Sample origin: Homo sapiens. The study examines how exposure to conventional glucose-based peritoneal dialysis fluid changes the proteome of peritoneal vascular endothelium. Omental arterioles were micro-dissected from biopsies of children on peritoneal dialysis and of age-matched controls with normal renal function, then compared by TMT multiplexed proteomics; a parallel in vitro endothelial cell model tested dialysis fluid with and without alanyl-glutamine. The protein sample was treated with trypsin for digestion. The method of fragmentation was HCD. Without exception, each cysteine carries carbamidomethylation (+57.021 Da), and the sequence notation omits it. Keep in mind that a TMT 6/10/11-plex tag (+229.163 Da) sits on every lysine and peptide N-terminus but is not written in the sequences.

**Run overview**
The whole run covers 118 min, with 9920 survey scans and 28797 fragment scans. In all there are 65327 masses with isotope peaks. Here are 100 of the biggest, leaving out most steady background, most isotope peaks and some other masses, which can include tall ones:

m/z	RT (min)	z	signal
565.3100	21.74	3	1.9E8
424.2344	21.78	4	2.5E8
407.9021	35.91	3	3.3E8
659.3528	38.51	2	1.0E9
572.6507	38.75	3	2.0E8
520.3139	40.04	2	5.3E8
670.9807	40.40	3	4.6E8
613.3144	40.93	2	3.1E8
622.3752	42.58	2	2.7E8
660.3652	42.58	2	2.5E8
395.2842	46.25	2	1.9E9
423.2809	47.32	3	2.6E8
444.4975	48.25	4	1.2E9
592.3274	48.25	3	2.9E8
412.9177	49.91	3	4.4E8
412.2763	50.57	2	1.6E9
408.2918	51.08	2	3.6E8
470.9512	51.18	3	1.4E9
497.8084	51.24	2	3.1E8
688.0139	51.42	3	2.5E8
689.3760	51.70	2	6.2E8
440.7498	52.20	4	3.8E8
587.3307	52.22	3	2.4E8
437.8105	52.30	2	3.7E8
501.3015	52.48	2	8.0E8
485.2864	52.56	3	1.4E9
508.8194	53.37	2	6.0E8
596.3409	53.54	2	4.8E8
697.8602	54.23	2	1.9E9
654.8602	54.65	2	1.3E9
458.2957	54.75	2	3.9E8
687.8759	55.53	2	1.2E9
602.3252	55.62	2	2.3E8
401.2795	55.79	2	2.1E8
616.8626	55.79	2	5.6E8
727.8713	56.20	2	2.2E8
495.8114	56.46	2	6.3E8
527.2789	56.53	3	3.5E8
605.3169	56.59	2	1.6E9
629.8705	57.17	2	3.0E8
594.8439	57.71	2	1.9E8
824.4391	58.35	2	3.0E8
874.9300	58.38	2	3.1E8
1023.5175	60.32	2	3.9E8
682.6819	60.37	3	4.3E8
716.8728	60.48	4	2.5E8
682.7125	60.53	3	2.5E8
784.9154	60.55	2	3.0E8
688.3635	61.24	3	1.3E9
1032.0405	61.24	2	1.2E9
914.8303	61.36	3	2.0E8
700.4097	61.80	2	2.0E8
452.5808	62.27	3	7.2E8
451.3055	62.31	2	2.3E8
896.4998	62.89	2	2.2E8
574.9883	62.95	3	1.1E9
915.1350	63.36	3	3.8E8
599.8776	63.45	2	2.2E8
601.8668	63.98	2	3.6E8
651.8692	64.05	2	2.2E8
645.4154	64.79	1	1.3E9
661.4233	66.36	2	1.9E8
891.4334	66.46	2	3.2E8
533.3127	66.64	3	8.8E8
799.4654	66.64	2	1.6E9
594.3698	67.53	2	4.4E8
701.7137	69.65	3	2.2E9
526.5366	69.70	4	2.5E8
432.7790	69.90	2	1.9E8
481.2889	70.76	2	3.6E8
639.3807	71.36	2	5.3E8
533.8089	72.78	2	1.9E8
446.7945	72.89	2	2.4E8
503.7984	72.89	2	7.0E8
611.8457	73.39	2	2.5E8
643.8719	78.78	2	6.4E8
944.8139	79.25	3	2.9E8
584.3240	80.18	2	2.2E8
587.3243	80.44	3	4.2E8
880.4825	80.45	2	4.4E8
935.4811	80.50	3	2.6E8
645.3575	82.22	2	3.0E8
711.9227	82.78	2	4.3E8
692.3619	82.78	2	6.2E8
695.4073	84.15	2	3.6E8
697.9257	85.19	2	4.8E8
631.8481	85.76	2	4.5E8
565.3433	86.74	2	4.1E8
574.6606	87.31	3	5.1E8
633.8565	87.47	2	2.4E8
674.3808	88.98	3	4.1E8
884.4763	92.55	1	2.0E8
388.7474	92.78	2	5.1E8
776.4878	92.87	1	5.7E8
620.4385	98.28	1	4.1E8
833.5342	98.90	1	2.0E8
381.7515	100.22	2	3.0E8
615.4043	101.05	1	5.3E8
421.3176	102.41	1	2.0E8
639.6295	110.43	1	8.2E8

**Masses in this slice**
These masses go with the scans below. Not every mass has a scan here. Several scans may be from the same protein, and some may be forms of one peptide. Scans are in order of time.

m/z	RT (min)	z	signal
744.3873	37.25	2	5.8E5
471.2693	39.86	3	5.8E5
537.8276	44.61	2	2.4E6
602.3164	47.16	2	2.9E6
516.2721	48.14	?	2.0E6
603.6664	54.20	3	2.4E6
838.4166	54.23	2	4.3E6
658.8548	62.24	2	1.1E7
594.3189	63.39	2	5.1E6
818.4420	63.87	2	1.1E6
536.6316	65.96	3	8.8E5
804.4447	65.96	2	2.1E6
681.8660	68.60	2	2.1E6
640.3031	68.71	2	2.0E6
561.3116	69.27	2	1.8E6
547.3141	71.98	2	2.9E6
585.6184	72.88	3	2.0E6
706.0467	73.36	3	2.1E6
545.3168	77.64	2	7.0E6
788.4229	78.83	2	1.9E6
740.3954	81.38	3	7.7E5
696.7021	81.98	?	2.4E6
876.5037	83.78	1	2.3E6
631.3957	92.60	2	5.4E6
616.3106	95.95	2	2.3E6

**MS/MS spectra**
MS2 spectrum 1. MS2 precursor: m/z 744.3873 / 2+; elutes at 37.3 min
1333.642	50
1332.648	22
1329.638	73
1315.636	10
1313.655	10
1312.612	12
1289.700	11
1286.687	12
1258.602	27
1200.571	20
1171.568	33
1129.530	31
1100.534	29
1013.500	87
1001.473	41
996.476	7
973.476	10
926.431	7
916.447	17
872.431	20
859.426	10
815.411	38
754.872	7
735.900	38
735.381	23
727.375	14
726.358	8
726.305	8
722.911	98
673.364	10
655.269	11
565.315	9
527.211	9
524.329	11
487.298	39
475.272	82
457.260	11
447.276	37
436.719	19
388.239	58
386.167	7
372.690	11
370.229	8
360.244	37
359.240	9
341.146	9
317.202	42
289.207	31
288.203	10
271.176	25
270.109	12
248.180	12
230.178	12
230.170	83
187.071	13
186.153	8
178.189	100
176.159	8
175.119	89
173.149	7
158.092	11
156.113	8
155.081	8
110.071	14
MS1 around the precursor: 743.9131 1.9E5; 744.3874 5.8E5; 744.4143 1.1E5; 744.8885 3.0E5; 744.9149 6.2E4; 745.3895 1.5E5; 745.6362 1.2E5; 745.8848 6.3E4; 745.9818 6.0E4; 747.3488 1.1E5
Assigned peaks:
175.119 → y1
288.203 → y2
359.240 → y3
487.298 → y4
673.364 → y6
859.426 → y8
916.447 → y9
1013.500 → y10
1100.534 → y11
1171.568 → y12
317.202 → b1
388.239 → b2
475.272 → b3
815.411 → b7
872.431 → b8
1001.473 → b9
1129.530 → b10
1200.571 → b11
1313.655 → b12
158.092 → y1-NH3
271.176 → y2-NH3
727.375 → y7-NH3
996.476 → y10-NH3
370.229 → b2-H2O
457.260 → b3-H2O
726.358 → b6-H2O
289.207 → a1
360.244 → a2
447.276 → a3
973.476 → a9
735.381 → prec-H2O++
155.081 → int(PG)
187.071 → int(DA)
270.109 → int(PGD)
341.146 → int(PGDA)
386.167 → int(AGEQ)
527.211 → int(PGDAGE)
230.170 → cleaved tag
First choice: SASPGDAGEQAIR (99%)
Source protein: Vinculin (VCL, P18206)

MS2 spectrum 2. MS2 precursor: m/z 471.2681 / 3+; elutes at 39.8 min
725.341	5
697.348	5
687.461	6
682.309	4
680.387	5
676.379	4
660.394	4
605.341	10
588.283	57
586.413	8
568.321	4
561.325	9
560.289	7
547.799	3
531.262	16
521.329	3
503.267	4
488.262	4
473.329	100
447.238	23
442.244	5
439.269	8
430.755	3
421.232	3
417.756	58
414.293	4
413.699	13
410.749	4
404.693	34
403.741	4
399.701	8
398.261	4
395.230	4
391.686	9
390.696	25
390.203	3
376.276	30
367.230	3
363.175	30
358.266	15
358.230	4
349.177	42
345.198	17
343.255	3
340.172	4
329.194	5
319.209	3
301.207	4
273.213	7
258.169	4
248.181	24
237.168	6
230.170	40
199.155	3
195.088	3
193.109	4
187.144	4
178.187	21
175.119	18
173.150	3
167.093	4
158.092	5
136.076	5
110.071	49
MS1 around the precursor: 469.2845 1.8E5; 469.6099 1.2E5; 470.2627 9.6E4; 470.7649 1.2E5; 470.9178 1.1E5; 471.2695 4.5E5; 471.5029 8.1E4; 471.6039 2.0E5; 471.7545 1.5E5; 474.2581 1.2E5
Assigned peaks:
376.276 → y1
473.329 → y2
237.168 → y2++
586.413 → y3
687.461 → y4
345.198 → b1
531.262 → b3
588.283 → b4
725.341 → b5
363.175 → b5++
413.699 → b6++
358.266 → y1-H2O
404.693 → b6-H2O++
503.267 → a3
560.289 → a4
697.348 → a5
167.093 → int(GH-CO)
195.088 → int(GH)
110.071 → Imm-H
230.170 → cleaved tag
First choice: N(+0.98)GEGHTLPK (98%)
Source protein: Acetyl-CoA carboxylase 2 (ACACB, O00763)

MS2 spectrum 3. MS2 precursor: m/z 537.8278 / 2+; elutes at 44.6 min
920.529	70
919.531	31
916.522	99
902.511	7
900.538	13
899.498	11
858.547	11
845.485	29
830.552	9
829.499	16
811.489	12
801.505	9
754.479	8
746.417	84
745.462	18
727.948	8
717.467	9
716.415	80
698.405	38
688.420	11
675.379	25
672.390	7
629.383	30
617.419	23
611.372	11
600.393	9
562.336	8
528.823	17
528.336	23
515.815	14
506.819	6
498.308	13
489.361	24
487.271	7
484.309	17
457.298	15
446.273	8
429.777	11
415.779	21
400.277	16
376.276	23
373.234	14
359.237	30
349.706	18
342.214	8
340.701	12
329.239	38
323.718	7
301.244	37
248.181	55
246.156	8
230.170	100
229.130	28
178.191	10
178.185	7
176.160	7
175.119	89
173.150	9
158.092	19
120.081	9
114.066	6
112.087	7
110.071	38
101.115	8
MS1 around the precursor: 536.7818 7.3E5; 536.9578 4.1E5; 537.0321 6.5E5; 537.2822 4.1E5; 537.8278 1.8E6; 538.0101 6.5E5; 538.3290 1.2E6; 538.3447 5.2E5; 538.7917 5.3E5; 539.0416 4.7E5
Assigned peaks:
175.119 → y1
246.156 → y2
359.237 → y3
446.273 → y4
675.379 → y7
746.417 → y8
329.239 → b1
400.277 → b2
457.298 → b3
528.336 → b4
629.383 → b5
716.415 → b6
829.499 → b7
900.538 → b8
158.092 → y1-NH3
229.130 → y2-NH3
342.214 → y3-NH3
611.372 → b5-H2O
698.405 → b6-H2O
811.489 → b7-H2O
301.244 → a1
688.420 → a6
801.505 → a7
528.823 → prec-H2O++
112.087 → Imm-R-NH3
230.170 → cleaved tag
First choice: VAGATSIAR (99%)
Source protein: Vinculin (VCL, P18206)

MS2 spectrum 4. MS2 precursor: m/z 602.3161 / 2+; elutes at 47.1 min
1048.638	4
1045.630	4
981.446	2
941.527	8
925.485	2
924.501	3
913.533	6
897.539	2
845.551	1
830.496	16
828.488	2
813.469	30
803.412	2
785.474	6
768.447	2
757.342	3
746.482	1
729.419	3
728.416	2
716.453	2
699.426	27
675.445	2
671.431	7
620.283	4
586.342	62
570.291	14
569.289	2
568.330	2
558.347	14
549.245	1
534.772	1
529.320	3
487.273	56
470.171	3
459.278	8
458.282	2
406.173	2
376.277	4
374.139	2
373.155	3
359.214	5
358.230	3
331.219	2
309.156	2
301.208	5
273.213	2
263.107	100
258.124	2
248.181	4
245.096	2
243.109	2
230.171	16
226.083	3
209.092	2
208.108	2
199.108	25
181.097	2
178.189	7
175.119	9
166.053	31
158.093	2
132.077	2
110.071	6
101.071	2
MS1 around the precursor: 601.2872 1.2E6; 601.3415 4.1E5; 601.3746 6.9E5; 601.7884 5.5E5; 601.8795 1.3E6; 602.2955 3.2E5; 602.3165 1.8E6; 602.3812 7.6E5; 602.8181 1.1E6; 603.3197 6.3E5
Assigned peaks:
166.053 → y1
263.107 → y2
301.208 → b1
358.230 → b2
487.273 → b3
586.342 → b4
699.426 → b5
813.469 → b6
941.527 → b7
199.108 → y2-CH4SO
245.096 → y2-H2O
373.155 → y3-H2O
374.139 → y3-NH3
568.330 → b4-H2O
924.501 → b7-NH3
273.213 → a1
459.278 → a3
558.347 → a4
671.431 → a5
785.474 → a6
913.533 → a7
243.109 → int(NQ)
101.071 → Imm-Q
230.171 → cleaved tag
First choice: AGEVINQPM(+15.99) (95%)
Source protein: Vinculin (VCL, P18206)

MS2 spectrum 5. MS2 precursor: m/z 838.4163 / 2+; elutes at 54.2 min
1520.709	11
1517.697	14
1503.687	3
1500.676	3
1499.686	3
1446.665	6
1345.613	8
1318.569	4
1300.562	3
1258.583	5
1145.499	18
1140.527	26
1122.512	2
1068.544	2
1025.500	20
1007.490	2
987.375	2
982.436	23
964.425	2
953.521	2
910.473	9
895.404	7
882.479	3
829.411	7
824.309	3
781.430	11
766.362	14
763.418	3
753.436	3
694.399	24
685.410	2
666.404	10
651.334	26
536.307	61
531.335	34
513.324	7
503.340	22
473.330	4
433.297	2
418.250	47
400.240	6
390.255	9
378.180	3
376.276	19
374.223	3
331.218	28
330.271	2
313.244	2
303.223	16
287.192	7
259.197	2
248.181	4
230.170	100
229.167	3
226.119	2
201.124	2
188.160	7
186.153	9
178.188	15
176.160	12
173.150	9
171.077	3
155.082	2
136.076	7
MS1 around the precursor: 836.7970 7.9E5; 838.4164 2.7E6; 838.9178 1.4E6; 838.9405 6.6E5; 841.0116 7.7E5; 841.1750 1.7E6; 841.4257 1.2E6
Assigned peaks:
376.276 → y1
536.307 → y2
651.334 → y3
766.362 → y4
895.404 → y5
982.436 → y6
1145.499 → y7
1258.583 → y8
1345.613 → y9
331.218 → b1
418.250 → b2
531.335 → b3
694.399 → b4
781.430 → b5
910.473 → b6
1025.500 → b7
1140.527 → b8
1300.562 → b9
964.425 → y6-H2O
400.240 → b2-H2O
513.324 → b3-H2O
763.418 → b5-H2O
1007.490 → b7-H2O
1122.512 → b8-H2O
303.223 → a1
390.255 → a2
503.340 → a3
666.404 → a4
753.436 → a5
882.479 → a6
829.411 → prec-H2O++
201.124 → int(SL)
136.076 → Imm-Y
230.170 → cleaved tag
First choice: TSLYSEDDCK (99%)
Source protein: Acetyl-CoA carboxylase 2 (ACACB, O00763)

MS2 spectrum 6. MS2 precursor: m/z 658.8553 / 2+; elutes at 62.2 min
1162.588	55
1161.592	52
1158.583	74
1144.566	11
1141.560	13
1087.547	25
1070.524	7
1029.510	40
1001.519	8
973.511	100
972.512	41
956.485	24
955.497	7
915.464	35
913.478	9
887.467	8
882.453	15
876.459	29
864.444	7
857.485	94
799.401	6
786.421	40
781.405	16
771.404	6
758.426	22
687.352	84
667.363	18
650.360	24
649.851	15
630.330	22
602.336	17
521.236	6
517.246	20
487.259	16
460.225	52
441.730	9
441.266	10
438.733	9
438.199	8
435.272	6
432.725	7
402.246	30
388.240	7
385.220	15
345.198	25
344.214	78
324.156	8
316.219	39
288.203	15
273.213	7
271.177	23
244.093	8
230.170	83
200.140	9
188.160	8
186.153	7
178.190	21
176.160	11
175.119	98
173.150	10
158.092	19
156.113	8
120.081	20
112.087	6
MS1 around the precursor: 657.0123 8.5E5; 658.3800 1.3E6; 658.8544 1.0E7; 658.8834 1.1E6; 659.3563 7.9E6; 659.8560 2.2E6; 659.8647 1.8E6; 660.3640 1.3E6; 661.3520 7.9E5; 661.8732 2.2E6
Assigned peaks:
175.119 → y1
288.203 → y2
402.246 → y3
857.485 → y8
972.512 → y9
345.198 → b1
460.225 → b2
517.246 → b3
630.330 → b4
687.352 → b5
786.421 → b6
915.464 → b7
1029.510 → b8
158.092 → y1-NH3
271.177 → y2-NH3
385.220 → y3-NH3
602.336 → a4
758.426 → a6
887.467 → a7
649.851 → prec-H2O++
244.093 → int(EN)
112.087 → Imm-R-NH3
230.170 → cleaved tag
First choice: DDGLGVENLR (99%)
Source protein: Acetyl-CoA carboxylase 2 (ACACB, O00763)
Likely co-fragmented peptide: NPPENTFLR (2+), giving y3 435.272, b2 441.266, y5 650.360, b4 667.363, b5 781.405, y7 876.459, b6 882.453, y8 973.511

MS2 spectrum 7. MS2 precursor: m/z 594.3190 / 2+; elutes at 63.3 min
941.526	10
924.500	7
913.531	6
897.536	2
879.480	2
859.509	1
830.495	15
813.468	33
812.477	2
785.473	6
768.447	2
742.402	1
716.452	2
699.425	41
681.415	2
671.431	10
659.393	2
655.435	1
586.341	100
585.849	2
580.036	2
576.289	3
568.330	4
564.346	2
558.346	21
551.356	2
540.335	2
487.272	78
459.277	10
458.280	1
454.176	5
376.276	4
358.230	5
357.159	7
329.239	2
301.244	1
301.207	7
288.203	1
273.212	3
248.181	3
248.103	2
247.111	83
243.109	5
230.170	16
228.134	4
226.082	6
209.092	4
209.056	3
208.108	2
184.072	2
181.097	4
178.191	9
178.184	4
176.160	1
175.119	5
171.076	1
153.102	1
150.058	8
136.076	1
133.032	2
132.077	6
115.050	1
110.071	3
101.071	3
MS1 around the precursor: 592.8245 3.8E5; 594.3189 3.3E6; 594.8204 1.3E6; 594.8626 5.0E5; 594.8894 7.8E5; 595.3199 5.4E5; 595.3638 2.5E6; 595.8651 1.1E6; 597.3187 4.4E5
Relative to scan 4, this peptide measures about 15.99 Da lighter. Shared peaks include scan 4's b1, b2, b3, b4, b5, b6 and b7. Moved by the same mass: scan 4's y1 to 150.058, y2 to 247.111.
Assigned peaks:
150.058 → y1
247.111 → y2
301.207 → b1
358.230 → b2
487.272 → b3
586.341 → b4
699.425 → b5
813.468 → b6
941.526 → b7
357.159 → y3-H2O
568.330 → b4-H2O
681.415 → b5-H2O
924.500 → b7-NH3
273.212 → a1
459.277 → a3
558.346 → a4
671.431 → a5
785.473 → a6
913.531 → a7
228.134 → int(IN)
243.109 → int(NQ)
101.071 → Imm-Q
230.170 → cleaved tag
First choice: AGEVINQPM (99%)
Source protein: Vinculin (VCL, P18206)

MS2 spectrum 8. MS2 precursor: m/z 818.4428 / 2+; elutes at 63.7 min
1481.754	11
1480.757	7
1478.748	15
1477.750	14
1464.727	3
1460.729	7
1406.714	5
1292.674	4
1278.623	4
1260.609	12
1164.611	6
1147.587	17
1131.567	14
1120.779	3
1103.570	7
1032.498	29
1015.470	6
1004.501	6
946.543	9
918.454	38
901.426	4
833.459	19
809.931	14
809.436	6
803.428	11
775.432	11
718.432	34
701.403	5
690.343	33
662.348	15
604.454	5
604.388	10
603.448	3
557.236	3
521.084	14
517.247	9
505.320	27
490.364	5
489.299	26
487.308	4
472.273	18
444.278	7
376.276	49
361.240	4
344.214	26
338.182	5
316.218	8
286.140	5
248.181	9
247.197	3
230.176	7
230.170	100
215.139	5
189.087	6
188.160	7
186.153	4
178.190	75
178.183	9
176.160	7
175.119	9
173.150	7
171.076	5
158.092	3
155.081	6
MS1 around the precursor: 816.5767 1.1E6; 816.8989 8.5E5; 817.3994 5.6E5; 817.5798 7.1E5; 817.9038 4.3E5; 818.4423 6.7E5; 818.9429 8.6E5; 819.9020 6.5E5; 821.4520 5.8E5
Assigned peaks:
376.276 → y1
505.320 → y2
604.388 → y3
718.432 → y4
833.459 → y5
946.543 → y6
1164.611 → y7
1292.674 → y8
344.214 → b1
472.273 → b2
690.343 → b3
803.428 → b4
918.454 → b5
1032.498 → b6
1131.567 → b7
1260.609 → b8
487.308 → y2-H2O
701.403 → y4-NH3
1147.587 → y7-NH3
901.426 → b5-NH3
1015.470 → b6-NH3
316.218 → a1
444.278 → a2
662.348 → a3
775.432 → a4
1004.501 → a6
1103.570 → a7
809.436 → prec-H2O++
809.931 → prec-NH3++
230.170 → cleaved tag
First choice: NQW(+31.99)IDNVEK (90%)
Source protein: Vinculin (VCL, P18206)

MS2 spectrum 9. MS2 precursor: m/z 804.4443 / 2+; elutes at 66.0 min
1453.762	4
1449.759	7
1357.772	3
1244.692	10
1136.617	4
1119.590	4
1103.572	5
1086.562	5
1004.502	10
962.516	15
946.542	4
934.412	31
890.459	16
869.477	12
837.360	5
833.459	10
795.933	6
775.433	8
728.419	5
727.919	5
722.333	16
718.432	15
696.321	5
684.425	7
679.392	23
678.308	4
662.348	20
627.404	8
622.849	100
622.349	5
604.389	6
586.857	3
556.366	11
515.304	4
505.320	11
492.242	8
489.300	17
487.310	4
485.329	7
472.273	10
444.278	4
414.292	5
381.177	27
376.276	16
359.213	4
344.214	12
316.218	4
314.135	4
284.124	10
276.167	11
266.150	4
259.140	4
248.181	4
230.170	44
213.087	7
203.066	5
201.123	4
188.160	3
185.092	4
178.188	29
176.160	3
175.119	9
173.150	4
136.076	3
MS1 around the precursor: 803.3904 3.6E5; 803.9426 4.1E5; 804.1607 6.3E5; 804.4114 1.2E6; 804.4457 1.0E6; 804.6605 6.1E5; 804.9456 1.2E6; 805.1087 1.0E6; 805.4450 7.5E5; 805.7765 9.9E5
Relative to scan 8, the neutral mass is about 28.00 Da lighter. The peaks in common include scan 8's b1, b2, y1, y2, y3, y4, y5 and y6. Shifted by that mass: scan 8's b3 to 662.348, b4 to 775.433, b5 to 890.459, b6 to 1004.502, b7 to 1103.572.
Assigned peaks:
376.276 → y1
505.320 → y2
604.389 → y3
718.432 → y4
833.459 → y5
946.542 → y6
1136.617 → y7
344.214 → b1
472.273 → b2
662.348 → b3
775.433 → b4
890.459 → b5
1004.502 → b6
1103.572 → b7
487.310 → y2-H2O
1119.590 → y7-NH3
316.218 → a1
444.278 → a2
795.933 → prec-NH3++
230.170 → cleaved tag
First choice: NQW(+3.99)IDNVEK (90%)
Source protein: Vinculin (VCL, P18206)

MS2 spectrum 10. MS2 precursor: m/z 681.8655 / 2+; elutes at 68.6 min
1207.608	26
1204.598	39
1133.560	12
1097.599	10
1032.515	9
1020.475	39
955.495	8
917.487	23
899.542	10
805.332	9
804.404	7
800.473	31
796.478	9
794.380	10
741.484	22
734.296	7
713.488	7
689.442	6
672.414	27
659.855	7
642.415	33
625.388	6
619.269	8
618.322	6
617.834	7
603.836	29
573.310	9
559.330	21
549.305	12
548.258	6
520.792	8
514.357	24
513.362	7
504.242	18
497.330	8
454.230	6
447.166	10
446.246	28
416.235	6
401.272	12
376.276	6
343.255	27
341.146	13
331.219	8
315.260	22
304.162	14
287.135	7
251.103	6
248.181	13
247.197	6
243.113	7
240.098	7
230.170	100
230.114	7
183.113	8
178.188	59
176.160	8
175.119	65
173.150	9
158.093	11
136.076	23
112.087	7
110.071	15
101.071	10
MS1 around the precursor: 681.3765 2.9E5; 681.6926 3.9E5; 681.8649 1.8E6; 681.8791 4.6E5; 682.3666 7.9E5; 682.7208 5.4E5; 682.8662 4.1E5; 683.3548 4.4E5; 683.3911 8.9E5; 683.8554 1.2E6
Assigned peaks:
175.119 → y1
304.162 → y2
804.404 → y6
917.487 → y7
1032.515 → y8
331.219 → b1
446.246 → b2
559.330 → b3
672.414 → b4
800.473 → b5
899.542 → b6
158.093 → y1-NH3
287.135 → y2-NH3
447.166 → y3-NH3
101.071 → Imm-Q
112.087 → Imm-R-NH3
230.170 → cleaved tag
First choice: TN(+0.98)LLQVCER (99%)
Source protein: Vinculin (VCL, P18206)

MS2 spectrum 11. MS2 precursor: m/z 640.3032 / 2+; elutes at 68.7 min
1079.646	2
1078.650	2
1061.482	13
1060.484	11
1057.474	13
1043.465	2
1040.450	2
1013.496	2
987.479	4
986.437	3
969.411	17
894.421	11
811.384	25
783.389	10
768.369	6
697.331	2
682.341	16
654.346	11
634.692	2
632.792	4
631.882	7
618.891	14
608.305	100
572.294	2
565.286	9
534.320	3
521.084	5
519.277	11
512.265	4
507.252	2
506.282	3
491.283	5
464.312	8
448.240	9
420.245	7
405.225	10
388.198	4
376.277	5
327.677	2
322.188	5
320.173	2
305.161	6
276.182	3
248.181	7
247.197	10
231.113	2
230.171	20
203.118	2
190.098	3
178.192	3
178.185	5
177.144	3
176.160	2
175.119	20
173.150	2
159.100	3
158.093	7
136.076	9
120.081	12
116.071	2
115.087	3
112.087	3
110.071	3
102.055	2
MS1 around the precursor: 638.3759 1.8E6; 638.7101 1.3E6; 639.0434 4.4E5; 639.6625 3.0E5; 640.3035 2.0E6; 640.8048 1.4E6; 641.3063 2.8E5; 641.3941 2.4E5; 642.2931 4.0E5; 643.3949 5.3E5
Assigned peaks:
175.119 → y1
322.188 → y2
448.240 → b1
519.277 → b2
682.341 → b3
811.384 → b4
158.093 → y1-NH3
305.161 → y2-NH3
405.225 → y3-CH4SO
697.331 → y5-CH4SO
768.369 → y6-CH4SO
894.421 → b5-CH4SO
420.245 → a1
491.283 → a2
654.346 → a3
783.389 → a4
608.305 → prec-CH4SO++
102.055 → Imm-E
112.087 → Imm-R-NH3
120.081 → Imm-F
136.076 → Imm-Y
230.171 → cleaved tag
First choice: W(+31.99)AYEM(+15.99)FR (90%)
Source protein: Acetyl-CoA carboxylase 2 (ACACB, O00763)

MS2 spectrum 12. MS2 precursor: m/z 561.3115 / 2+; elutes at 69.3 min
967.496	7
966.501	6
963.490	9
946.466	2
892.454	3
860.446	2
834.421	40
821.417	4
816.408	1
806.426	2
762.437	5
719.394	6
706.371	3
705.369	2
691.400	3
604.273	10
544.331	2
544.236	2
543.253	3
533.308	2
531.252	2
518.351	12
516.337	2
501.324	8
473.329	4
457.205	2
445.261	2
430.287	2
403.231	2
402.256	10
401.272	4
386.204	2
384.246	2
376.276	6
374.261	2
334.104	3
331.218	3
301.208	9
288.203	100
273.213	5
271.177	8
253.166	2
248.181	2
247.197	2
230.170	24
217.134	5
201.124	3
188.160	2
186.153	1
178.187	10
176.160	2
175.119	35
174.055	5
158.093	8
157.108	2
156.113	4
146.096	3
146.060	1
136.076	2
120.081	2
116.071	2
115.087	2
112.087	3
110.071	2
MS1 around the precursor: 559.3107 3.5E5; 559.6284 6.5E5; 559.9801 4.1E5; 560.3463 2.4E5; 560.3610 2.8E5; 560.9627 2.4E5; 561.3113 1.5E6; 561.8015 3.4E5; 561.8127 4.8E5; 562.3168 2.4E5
Assigned peaks:
175.119 → y1
288.203 → y2
403.231 → y3
821.417 → y6
301.208 → b1
402.256 → b2
501.324 → b3
719.394 → b4
834.421 → b5
157.108 → y1-H2O
158.093 → y1-NH3
271.177 → y2-NH3
386.204 → y3-NH3
604.273 → y4-NH3
384.246 → b2-H2O
816.408 → b5-H2O
273.213 → a1
374.261 → a2
473.329 → a3
691.400 → a4
806.426 → a5
201.124 → int(TV)
334.104 → int(W(+31.99)D)
112.087 → Imm-R-NH3
230.170 → cleaved tag
First choice: ATVW(+31.99)DLR (90%)
Source protein: Protein transport protein Sec31A (SEC31A, O94979)

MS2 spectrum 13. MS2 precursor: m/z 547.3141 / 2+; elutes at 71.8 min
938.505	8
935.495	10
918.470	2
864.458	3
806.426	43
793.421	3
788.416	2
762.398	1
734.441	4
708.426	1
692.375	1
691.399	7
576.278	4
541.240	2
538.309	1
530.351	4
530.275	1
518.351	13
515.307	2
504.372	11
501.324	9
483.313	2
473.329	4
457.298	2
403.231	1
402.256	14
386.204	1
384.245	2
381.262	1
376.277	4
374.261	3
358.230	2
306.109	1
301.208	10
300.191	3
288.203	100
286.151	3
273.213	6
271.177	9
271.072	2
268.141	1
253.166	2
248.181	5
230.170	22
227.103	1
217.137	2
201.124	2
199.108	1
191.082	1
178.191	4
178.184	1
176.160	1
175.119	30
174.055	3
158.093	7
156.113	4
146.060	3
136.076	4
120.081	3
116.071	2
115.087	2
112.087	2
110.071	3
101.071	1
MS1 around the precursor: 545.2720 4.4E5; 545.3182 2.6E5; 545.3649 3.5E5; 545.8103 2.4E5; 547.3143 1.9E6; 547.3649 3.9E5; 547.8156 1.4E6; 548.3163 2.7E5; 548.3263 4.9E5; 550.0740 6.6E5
Against scan 12, the neutral mass is about 27.99 Da lighter. The peaks in common include scan 12's b1, b2, b3, y1, y2 and y3. Moved by the same mass: scan 12's b4 to 691.399, b5 to 806.426, y6 to 793.421.
Assigned peaks:
175.119 → y1
288.203 → y2
403.231 → y3
692.375 → y5
793.421 → y6
301.208 → b1
402.256 → b2
501.324 → b3
691.399 → b4
806.426 → b5
158.093 → y1-NH3
271.177 → y2-NH3
386.204 → y3-NH3
576.278 → y4-NH3
384.245 → b2-H2O
483.313 → b3-H2O
788.416 → b5-H2O
273.213 → a1
374.261 → a2
473.329 → a3
538.309 → prec-H2O++
201.124 → int(TV)
306.109 → int(W(+3.99)D)
112.087 → Imm-R-NH3
230.170 → cleaved tag
First choice: ATVW(+3.99)DLR (90%)
Source protein: Protein transport protein Sec31A (SEC31A, O94979)

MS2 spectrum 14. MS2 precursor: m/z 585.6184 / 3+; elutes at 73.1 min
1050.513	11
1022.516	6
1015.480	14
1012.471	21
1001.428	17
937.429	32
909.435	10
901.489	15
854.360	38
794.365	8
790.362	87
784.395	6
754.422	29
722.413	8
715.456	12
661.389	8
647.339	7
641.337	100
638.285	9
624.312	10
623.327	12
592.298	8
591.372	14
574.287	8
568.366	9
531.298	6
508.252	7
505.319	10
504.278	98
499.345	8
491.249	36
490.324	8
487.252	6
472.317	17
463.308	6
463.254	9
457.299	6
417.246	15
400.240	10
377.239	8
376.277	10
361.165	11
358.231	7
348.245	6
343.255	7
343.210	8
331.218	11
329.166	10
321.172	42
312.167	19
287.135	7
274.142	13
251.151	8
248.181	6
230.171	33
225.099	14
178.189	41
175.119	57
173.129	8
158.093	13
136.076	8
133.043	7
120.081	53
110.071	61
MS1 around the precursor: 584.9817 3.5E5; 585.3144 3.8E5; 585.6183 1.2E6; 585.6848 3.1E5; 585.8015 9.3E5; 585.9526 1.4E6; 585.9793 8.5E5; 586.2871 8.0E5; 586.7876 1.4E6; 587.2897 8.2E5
Assigned peaks:
175.119 → y1
417.246 → y3
504.278 → y4
641.337 → y5
321.172 → y5++
754.422 → y6
901.489 → y7
331.218 → b1
491.249 → b2
638.285 → b3
854.360 → b5
1001.428 → b6
158.093 → y1-NH3
287.135 → y2-NH3
487.252 → y4-NH3
623.327 → y5-H2O
624.312 → y5-NH3
312.167 → y5-H2O++
574.287 → b3-CH4SO
790.362 → b5-CH4SO
937.429 → b6-CH4SO
1050.513 → b7-CH4SO
463.254 → a2
225.099 → int(HS)
251.151 → int(LH)
110.071 → Imm-H
120.081 → Imm-F
133.043 → Imm-C(cam)
230.171 → cleaved tag
First choice: TCM(+15.99)TDFLHSLER (99%)
Source protein: Acetyl-CoA carboxylase 2 (ACACB, O00763)

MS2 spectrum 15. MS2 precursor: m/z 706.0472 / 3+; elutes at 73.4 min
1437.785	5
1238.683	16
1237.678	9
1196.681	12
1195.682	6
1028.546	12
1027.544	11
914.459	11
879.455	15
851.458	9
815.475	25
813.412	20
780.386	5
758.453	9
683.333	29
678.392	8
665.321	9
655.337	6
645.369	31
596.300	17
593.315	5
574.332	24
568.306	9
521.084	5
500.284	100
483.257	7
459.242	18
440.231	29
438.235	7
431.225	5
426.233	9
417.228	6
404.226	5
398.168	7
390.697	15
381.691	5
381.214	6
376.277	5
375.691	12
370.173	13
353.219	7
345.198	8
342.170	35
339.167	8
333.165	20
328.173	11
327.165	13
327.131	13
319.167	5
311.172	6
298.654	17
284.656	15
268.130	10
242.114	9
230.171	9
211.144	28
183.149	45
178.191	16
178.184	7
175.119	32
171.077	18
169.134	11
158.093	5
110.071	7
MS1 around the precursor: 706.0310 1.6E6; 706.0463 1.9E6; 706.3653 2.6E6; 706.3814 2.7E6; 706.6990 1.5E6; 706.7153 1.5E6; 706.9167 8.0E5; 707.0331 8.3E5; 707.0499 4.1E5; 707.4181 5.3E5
Assigned peaks:
175.119 → y1
500.284 → y4
813.412 → y7
914.459 → y8
1027.544 → y9
1237.678 → y11
345.198 → b1
459.242 → b2
596.300 → b3
298.654 → b3++
683.333 → b4
342.170 → b4++
780.386 → b5
390.697 → b5++
879.455 → b6
440.231 → b6++
158.093 → y1-NH3
483.257 → y4-NH3
665.321 → b4-H2O
333.165 → b4-H2O++
381.691 → b5-H2O++
431.225 → b6-H2O++
568.306 → a3
655.337 → a4
851.458 → a6
183.149 → int(PI-CO)
211.144 → int(PI)
381.214 → int(SPVP)
110.071 → Imm-H
230.171 → cleaved tag
1028.546 → y9 M+1
First choice: DNHSPVPIITPTDPIDR (99%)
Source protein: Acetyl-CoA carboxylase 2 (ACACB, O00763)

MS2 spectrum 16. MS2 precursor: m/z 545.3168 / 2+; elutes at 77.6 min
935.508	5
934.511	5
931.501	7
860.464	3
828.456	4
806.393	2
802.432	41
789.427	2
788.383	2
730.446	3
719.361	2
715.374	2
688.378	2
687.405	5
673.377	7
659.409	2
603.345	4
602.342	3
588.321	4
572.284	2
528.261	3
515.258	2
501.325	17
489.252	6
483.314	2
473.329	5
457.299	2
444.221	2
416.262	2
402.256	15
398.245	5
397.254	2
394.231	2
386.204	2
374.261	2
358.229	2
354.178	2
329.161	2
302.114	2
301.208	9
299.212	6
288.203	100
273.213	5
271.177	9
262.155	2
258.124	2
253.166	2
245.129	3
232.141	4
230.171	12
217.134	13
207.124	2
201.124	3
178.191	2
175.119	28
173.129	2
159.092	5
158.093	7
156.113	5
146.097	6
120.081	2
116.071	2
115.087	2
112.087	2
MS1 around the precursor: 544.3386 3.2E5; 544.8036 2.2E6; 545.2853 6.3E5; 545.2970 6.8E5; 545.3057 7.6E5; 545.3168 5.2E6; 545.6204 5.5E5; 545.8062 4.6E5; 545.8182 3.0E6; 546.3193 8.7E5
Relative to scan 13, the neutral mass is about 3.99 Da lighter. The peaks in common include scan 13's b1, b2, b3, y1 and y2. Shifted by that mass: that scan's b4 to 687.405, b5 to 802.432, y5 to 688.378, y6 to 789.427.
Assigned peaks:
175.119 → y1
288.203 → y2
688.378 → y5
789.427 → y6
301.208 → b1
402.256 → b2
501.325 → b3
687.405 → b4
802.432 → b5
158.093 → y1-NH3
271.177 → y2-NH3
386.204 → y3-NH3
572.284 → y4-NH3
483.314 → b3-H2O
273.213 → a1
374.261 → a2
473.329 → a3
659.409 → a4
173.129 → int(TV-CO)
201.124 → int(TV)
302.114 → int(WD)
112.087 → Imm-R-NH3
159.092 → Imm-W
230.171 → cleaved tag
First choice: ATVWDLR (99%)
Source protein: Protein transport protein Sec31A (SEC31A, O94979)

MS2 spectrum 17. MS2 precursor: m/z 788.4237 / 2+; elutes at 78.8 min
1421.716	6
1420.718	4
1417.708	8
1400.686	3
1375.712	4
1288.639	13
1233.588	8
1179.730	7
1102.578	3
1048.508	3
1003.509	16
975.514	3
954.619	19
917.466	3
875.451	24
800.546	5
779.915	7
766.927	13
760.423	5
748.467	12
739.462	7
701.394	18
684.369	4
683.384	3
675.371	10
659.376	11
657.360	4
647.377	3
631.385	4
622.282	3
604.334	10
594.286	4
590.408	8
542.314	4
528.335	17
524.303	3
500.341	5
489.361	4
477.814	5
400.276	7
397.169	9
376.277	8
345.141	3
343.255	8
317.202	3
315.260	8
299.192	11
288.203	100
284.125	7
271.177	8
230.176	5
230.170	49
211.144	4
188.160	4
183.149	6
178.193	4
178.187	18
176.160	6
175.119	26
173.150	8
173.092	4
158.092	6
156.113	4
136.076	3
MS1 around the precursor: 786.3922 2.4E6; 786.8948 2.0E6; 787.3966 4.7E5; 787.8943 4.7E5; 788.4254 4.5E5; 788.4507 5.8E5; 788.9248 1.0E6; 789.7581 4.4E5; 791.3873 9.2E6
Assigned peaks:
175.119 → y1
288.203 → y2
701.394 → y6
917.466 → y8
1048.508 → y9
1233.588 → y11
343.255 → b1
400.276 → b2
528.335 → b3
659.376 → b4
760.423 → b5
875.451 → b6
1003.509 → b7
1102.578 → b8
1288.639 → b10
158.092 → y1-NH3
271.177 → y2-NH3
683.384 → y6-H2O
684.369 → y6-NH3
315.260 → a1
500.341 → a3
631.385 → a4
975.514 → a7
779.915 → prec-NH3++
345.141 → int(TDQ)
230.170 → cleaved tag
First choice: LGQMTDQVADLR (99%)
Source protein: Vinculin (VCL, P18206)

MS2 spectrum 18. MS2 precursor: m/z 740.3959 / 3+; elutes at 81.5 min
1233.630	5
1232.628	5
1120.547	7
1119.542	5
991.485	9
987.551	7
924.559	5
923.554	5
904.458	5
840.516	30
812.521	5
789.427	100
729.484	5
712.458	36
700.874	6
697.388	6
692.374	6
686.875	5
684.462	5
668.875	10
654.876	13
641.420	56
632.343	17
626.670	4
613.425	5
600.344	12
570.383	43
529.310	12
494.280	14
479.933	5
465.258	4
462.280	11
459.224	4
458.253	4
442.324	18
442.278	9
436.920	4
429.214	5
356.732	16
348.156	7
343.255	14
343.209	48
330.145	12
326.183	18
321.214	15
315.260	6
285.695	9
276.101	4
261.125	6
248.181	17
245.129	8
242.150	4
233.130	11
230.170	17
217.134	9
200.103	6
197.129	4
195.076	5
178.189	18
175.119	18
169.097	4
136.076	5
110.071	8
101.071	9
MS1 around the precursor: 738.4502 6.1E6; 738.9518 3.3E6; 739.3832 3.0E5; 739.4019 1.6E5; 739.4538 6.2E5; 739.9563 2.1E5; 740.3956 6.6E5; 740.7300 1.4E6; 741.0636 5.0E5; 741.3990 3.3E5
Assigned peaks:
175.119 → y1
343.209 → y3
442.278 → y4
529.310 → y5
692.374 → y6
789.427 → y7
904.458 → y8
991.485 → y9
1119.542 → y10
1232.628 → y11
343.255 → b1
442.324 → b2
570.383 → b3
641.420 → b4
712.458 → b5
840.516 → b6
987.551 → b7
326.183 → y3-NH3
923.554 → b7-CH4SO
315.260 → a1
613.425 → a4
684.462 → a5
812.521 → a6
169.097 → int(PA)
197.129 → int(VP)
200.103 → int(QA)
233.130 → int(PY-CO)
242.150 → int(LQ)
261.125 → int(PY)
276.101 → int(QM(+15.99))
330.145 → int(PYS-H2O)
348.156 → int(PYS)
101.071 → Imm-Q
136.076 → Imm-Y
230.170 → cleaved tag
924.559 → b7-CH4SO M+1
1120.547 → y10 M+1
1233.630 → y11 M+1
First choice: LVQAAQM(+15.99)LQSDPYSVPAR (99%)
Source protein: Vinculin (VCL, P18206)

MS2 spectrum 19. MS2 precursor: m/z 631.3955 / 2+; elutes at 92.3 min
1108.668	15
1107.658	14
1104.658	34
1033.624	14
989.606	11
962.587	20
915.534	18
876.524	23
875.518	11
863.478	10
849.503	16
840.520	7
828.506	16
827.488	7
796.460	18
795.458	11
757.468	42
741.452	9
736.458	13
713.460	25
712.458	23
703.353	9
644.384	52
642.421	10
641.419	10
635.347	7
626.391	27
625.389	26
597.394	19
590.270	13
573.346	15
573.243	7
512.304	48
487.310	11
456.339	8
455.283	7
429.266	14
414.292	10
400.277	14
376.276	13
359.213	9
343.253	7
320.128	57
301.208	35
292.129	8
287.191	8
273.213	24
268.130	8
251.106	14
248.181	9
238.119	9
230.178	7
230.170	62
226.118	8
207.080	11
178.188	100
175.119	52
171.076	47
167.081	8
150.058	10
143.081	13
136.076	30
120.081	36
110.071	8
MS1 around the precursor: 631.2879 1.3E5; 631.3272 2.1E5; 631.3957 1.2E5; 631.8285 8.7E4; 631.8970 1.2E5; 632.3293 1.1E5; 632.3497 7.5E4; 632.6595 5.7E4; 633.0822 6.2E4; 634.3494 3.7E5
Assigned peaks:
175.119 → y1
301.208 → b1
414.292 → b2
641.419 → b5
712.458 → b6
875.518 → b7
273.213 → a1
136.076 → Imm-Y
230.170 → cleaved tag
First choice: AIGIGAYLVR (80%); else other (20%)
Source protein: Acetyl-CoA carboxylase 2 (ACACB, O00763) (or a close relative), if the peptide is right

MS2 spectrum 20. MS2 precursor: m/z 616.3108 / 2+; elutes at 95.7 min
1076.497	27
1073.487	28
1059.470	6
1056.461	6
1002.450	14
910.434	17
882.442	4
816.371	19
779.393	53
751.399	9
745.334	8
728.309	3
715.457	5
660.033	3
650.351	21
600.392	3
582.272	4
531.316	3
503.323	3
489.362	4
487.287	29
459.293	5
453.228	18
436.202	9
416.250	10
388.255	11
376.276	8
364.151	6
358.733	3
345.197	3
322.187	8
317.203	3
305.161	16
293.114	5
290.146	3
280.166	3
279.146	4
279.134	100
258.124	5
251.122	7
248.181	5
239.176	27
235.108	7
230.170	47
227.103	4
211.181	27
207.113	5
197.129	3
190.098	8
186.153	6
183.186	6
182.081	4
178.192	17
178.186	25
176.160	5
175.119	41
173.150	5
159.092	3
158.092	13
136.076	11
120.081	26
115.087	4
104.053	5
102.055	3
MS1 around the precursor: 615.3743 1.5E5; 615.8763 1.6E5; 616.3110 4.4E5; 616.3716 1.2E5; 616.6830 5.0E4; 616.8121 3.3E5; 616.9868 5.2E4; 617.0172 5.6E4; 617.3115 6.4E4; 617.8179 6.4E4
Assigned peaks:
175.119 → y1
322.187 → y2
453.228 → y3
582.272 → y4
745.334 → y5
816.371 → y6
416.250 → b1
487.287 → b2
650.351 → b3
779.393 → b4
910.434 → b5
158.092 → y1-NH3
305.161 → y2-NH3
436.202 → y3-NH3
728.309 → y5-NH3
388.255 → a1
459.293 → a2
751.399 → a4
882.442 → a5
207.113 → int(AY-CO)
235.108 → int(AY)
293.114 → int(YE)
364.151 → int(AYE)
102.055 → Imm-E
104.053 → Imm-M
120.081 → Imm-F
136.076 → Imm-Y
159.092 → Imm-W
230.170 → cleaved tag
First choice: WAYEMFR (99%)
Source protein: Acetyl-CoA carboxylase 2 (ACACB, O00763)

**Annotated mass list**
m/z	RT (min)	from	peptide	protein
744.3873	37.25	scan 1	SASPGDAGEQAIR	VCL
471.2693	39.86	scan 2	N(+0.98)GEGHTLPK	ACACB
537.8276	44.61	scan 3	VAGATSIAR	VCL
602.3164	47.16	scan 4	AGEVINQPM(+15.99)	VCL
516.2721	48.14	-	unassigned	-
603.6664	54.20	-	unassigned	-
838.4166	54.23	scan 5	TSLYSEDDCK	ACACB
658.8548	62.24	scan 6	DDGLGVENLR	ACACB
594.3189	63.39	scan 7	AGEVINQPM	VCL
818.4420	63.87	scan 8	NQW(+31.99)IDNVEK	VCL
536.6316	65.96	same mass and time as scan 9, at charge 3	NQW(+3.99)IDNVEK	VCL
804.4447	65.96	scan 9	NQW(+3.99)IDNVEK	VCL
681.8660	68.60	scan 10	TN(+0.98)LLQVCER	VCL
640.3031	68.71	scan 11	W(+31.99)AYEM(+15.99)FR	ACACB
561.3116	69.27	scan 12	ATVW(+31.99)DLR	SEC31A
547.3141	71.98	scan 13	ATVW(+3.99)DLR	SEC31A
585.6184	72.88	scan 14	TCM(+15.99)TDFLHSLER	ACACB
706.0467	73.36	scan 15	DNHSPVPIITPTDPIDR	ACACB
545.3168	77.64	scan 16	ATVWDLR	SEC31A
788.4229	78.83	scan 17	LGQMTDQVADLR	VCL
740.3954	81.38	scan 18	LVQAAQM(+15.99)LQSDPYSVPAR	VCL
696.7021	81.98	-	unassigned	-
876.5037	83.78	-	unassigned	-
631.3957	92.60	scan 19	AIGIGAYLVR (uncertain)	ACACB (or a close relative), if the peptide is right
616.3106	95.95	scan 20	WAYEMFR	ACACB

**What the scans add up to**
- Scans 1, 3, 4, 7, 8, 9, 10, 17 and 18: 7 peptides of Vinculin (VCL, P18206). These scans cover residues 88-105, 288-300, 328-339, 700-708, 750-758, 890-898 and 1047-1055 of its 1134 residues.
- Scans 2, 5, 6, 11, 14, 15 and 20: 6 peptides of Acetyl-CoA carboxylase 2 (ACACB, O00763). These scans cover residues 61-69, 282-288, 789-800, 1404-1413, 1900-1909 and 2016-2032 of its 2458 residues. Scan 19 may belong here too.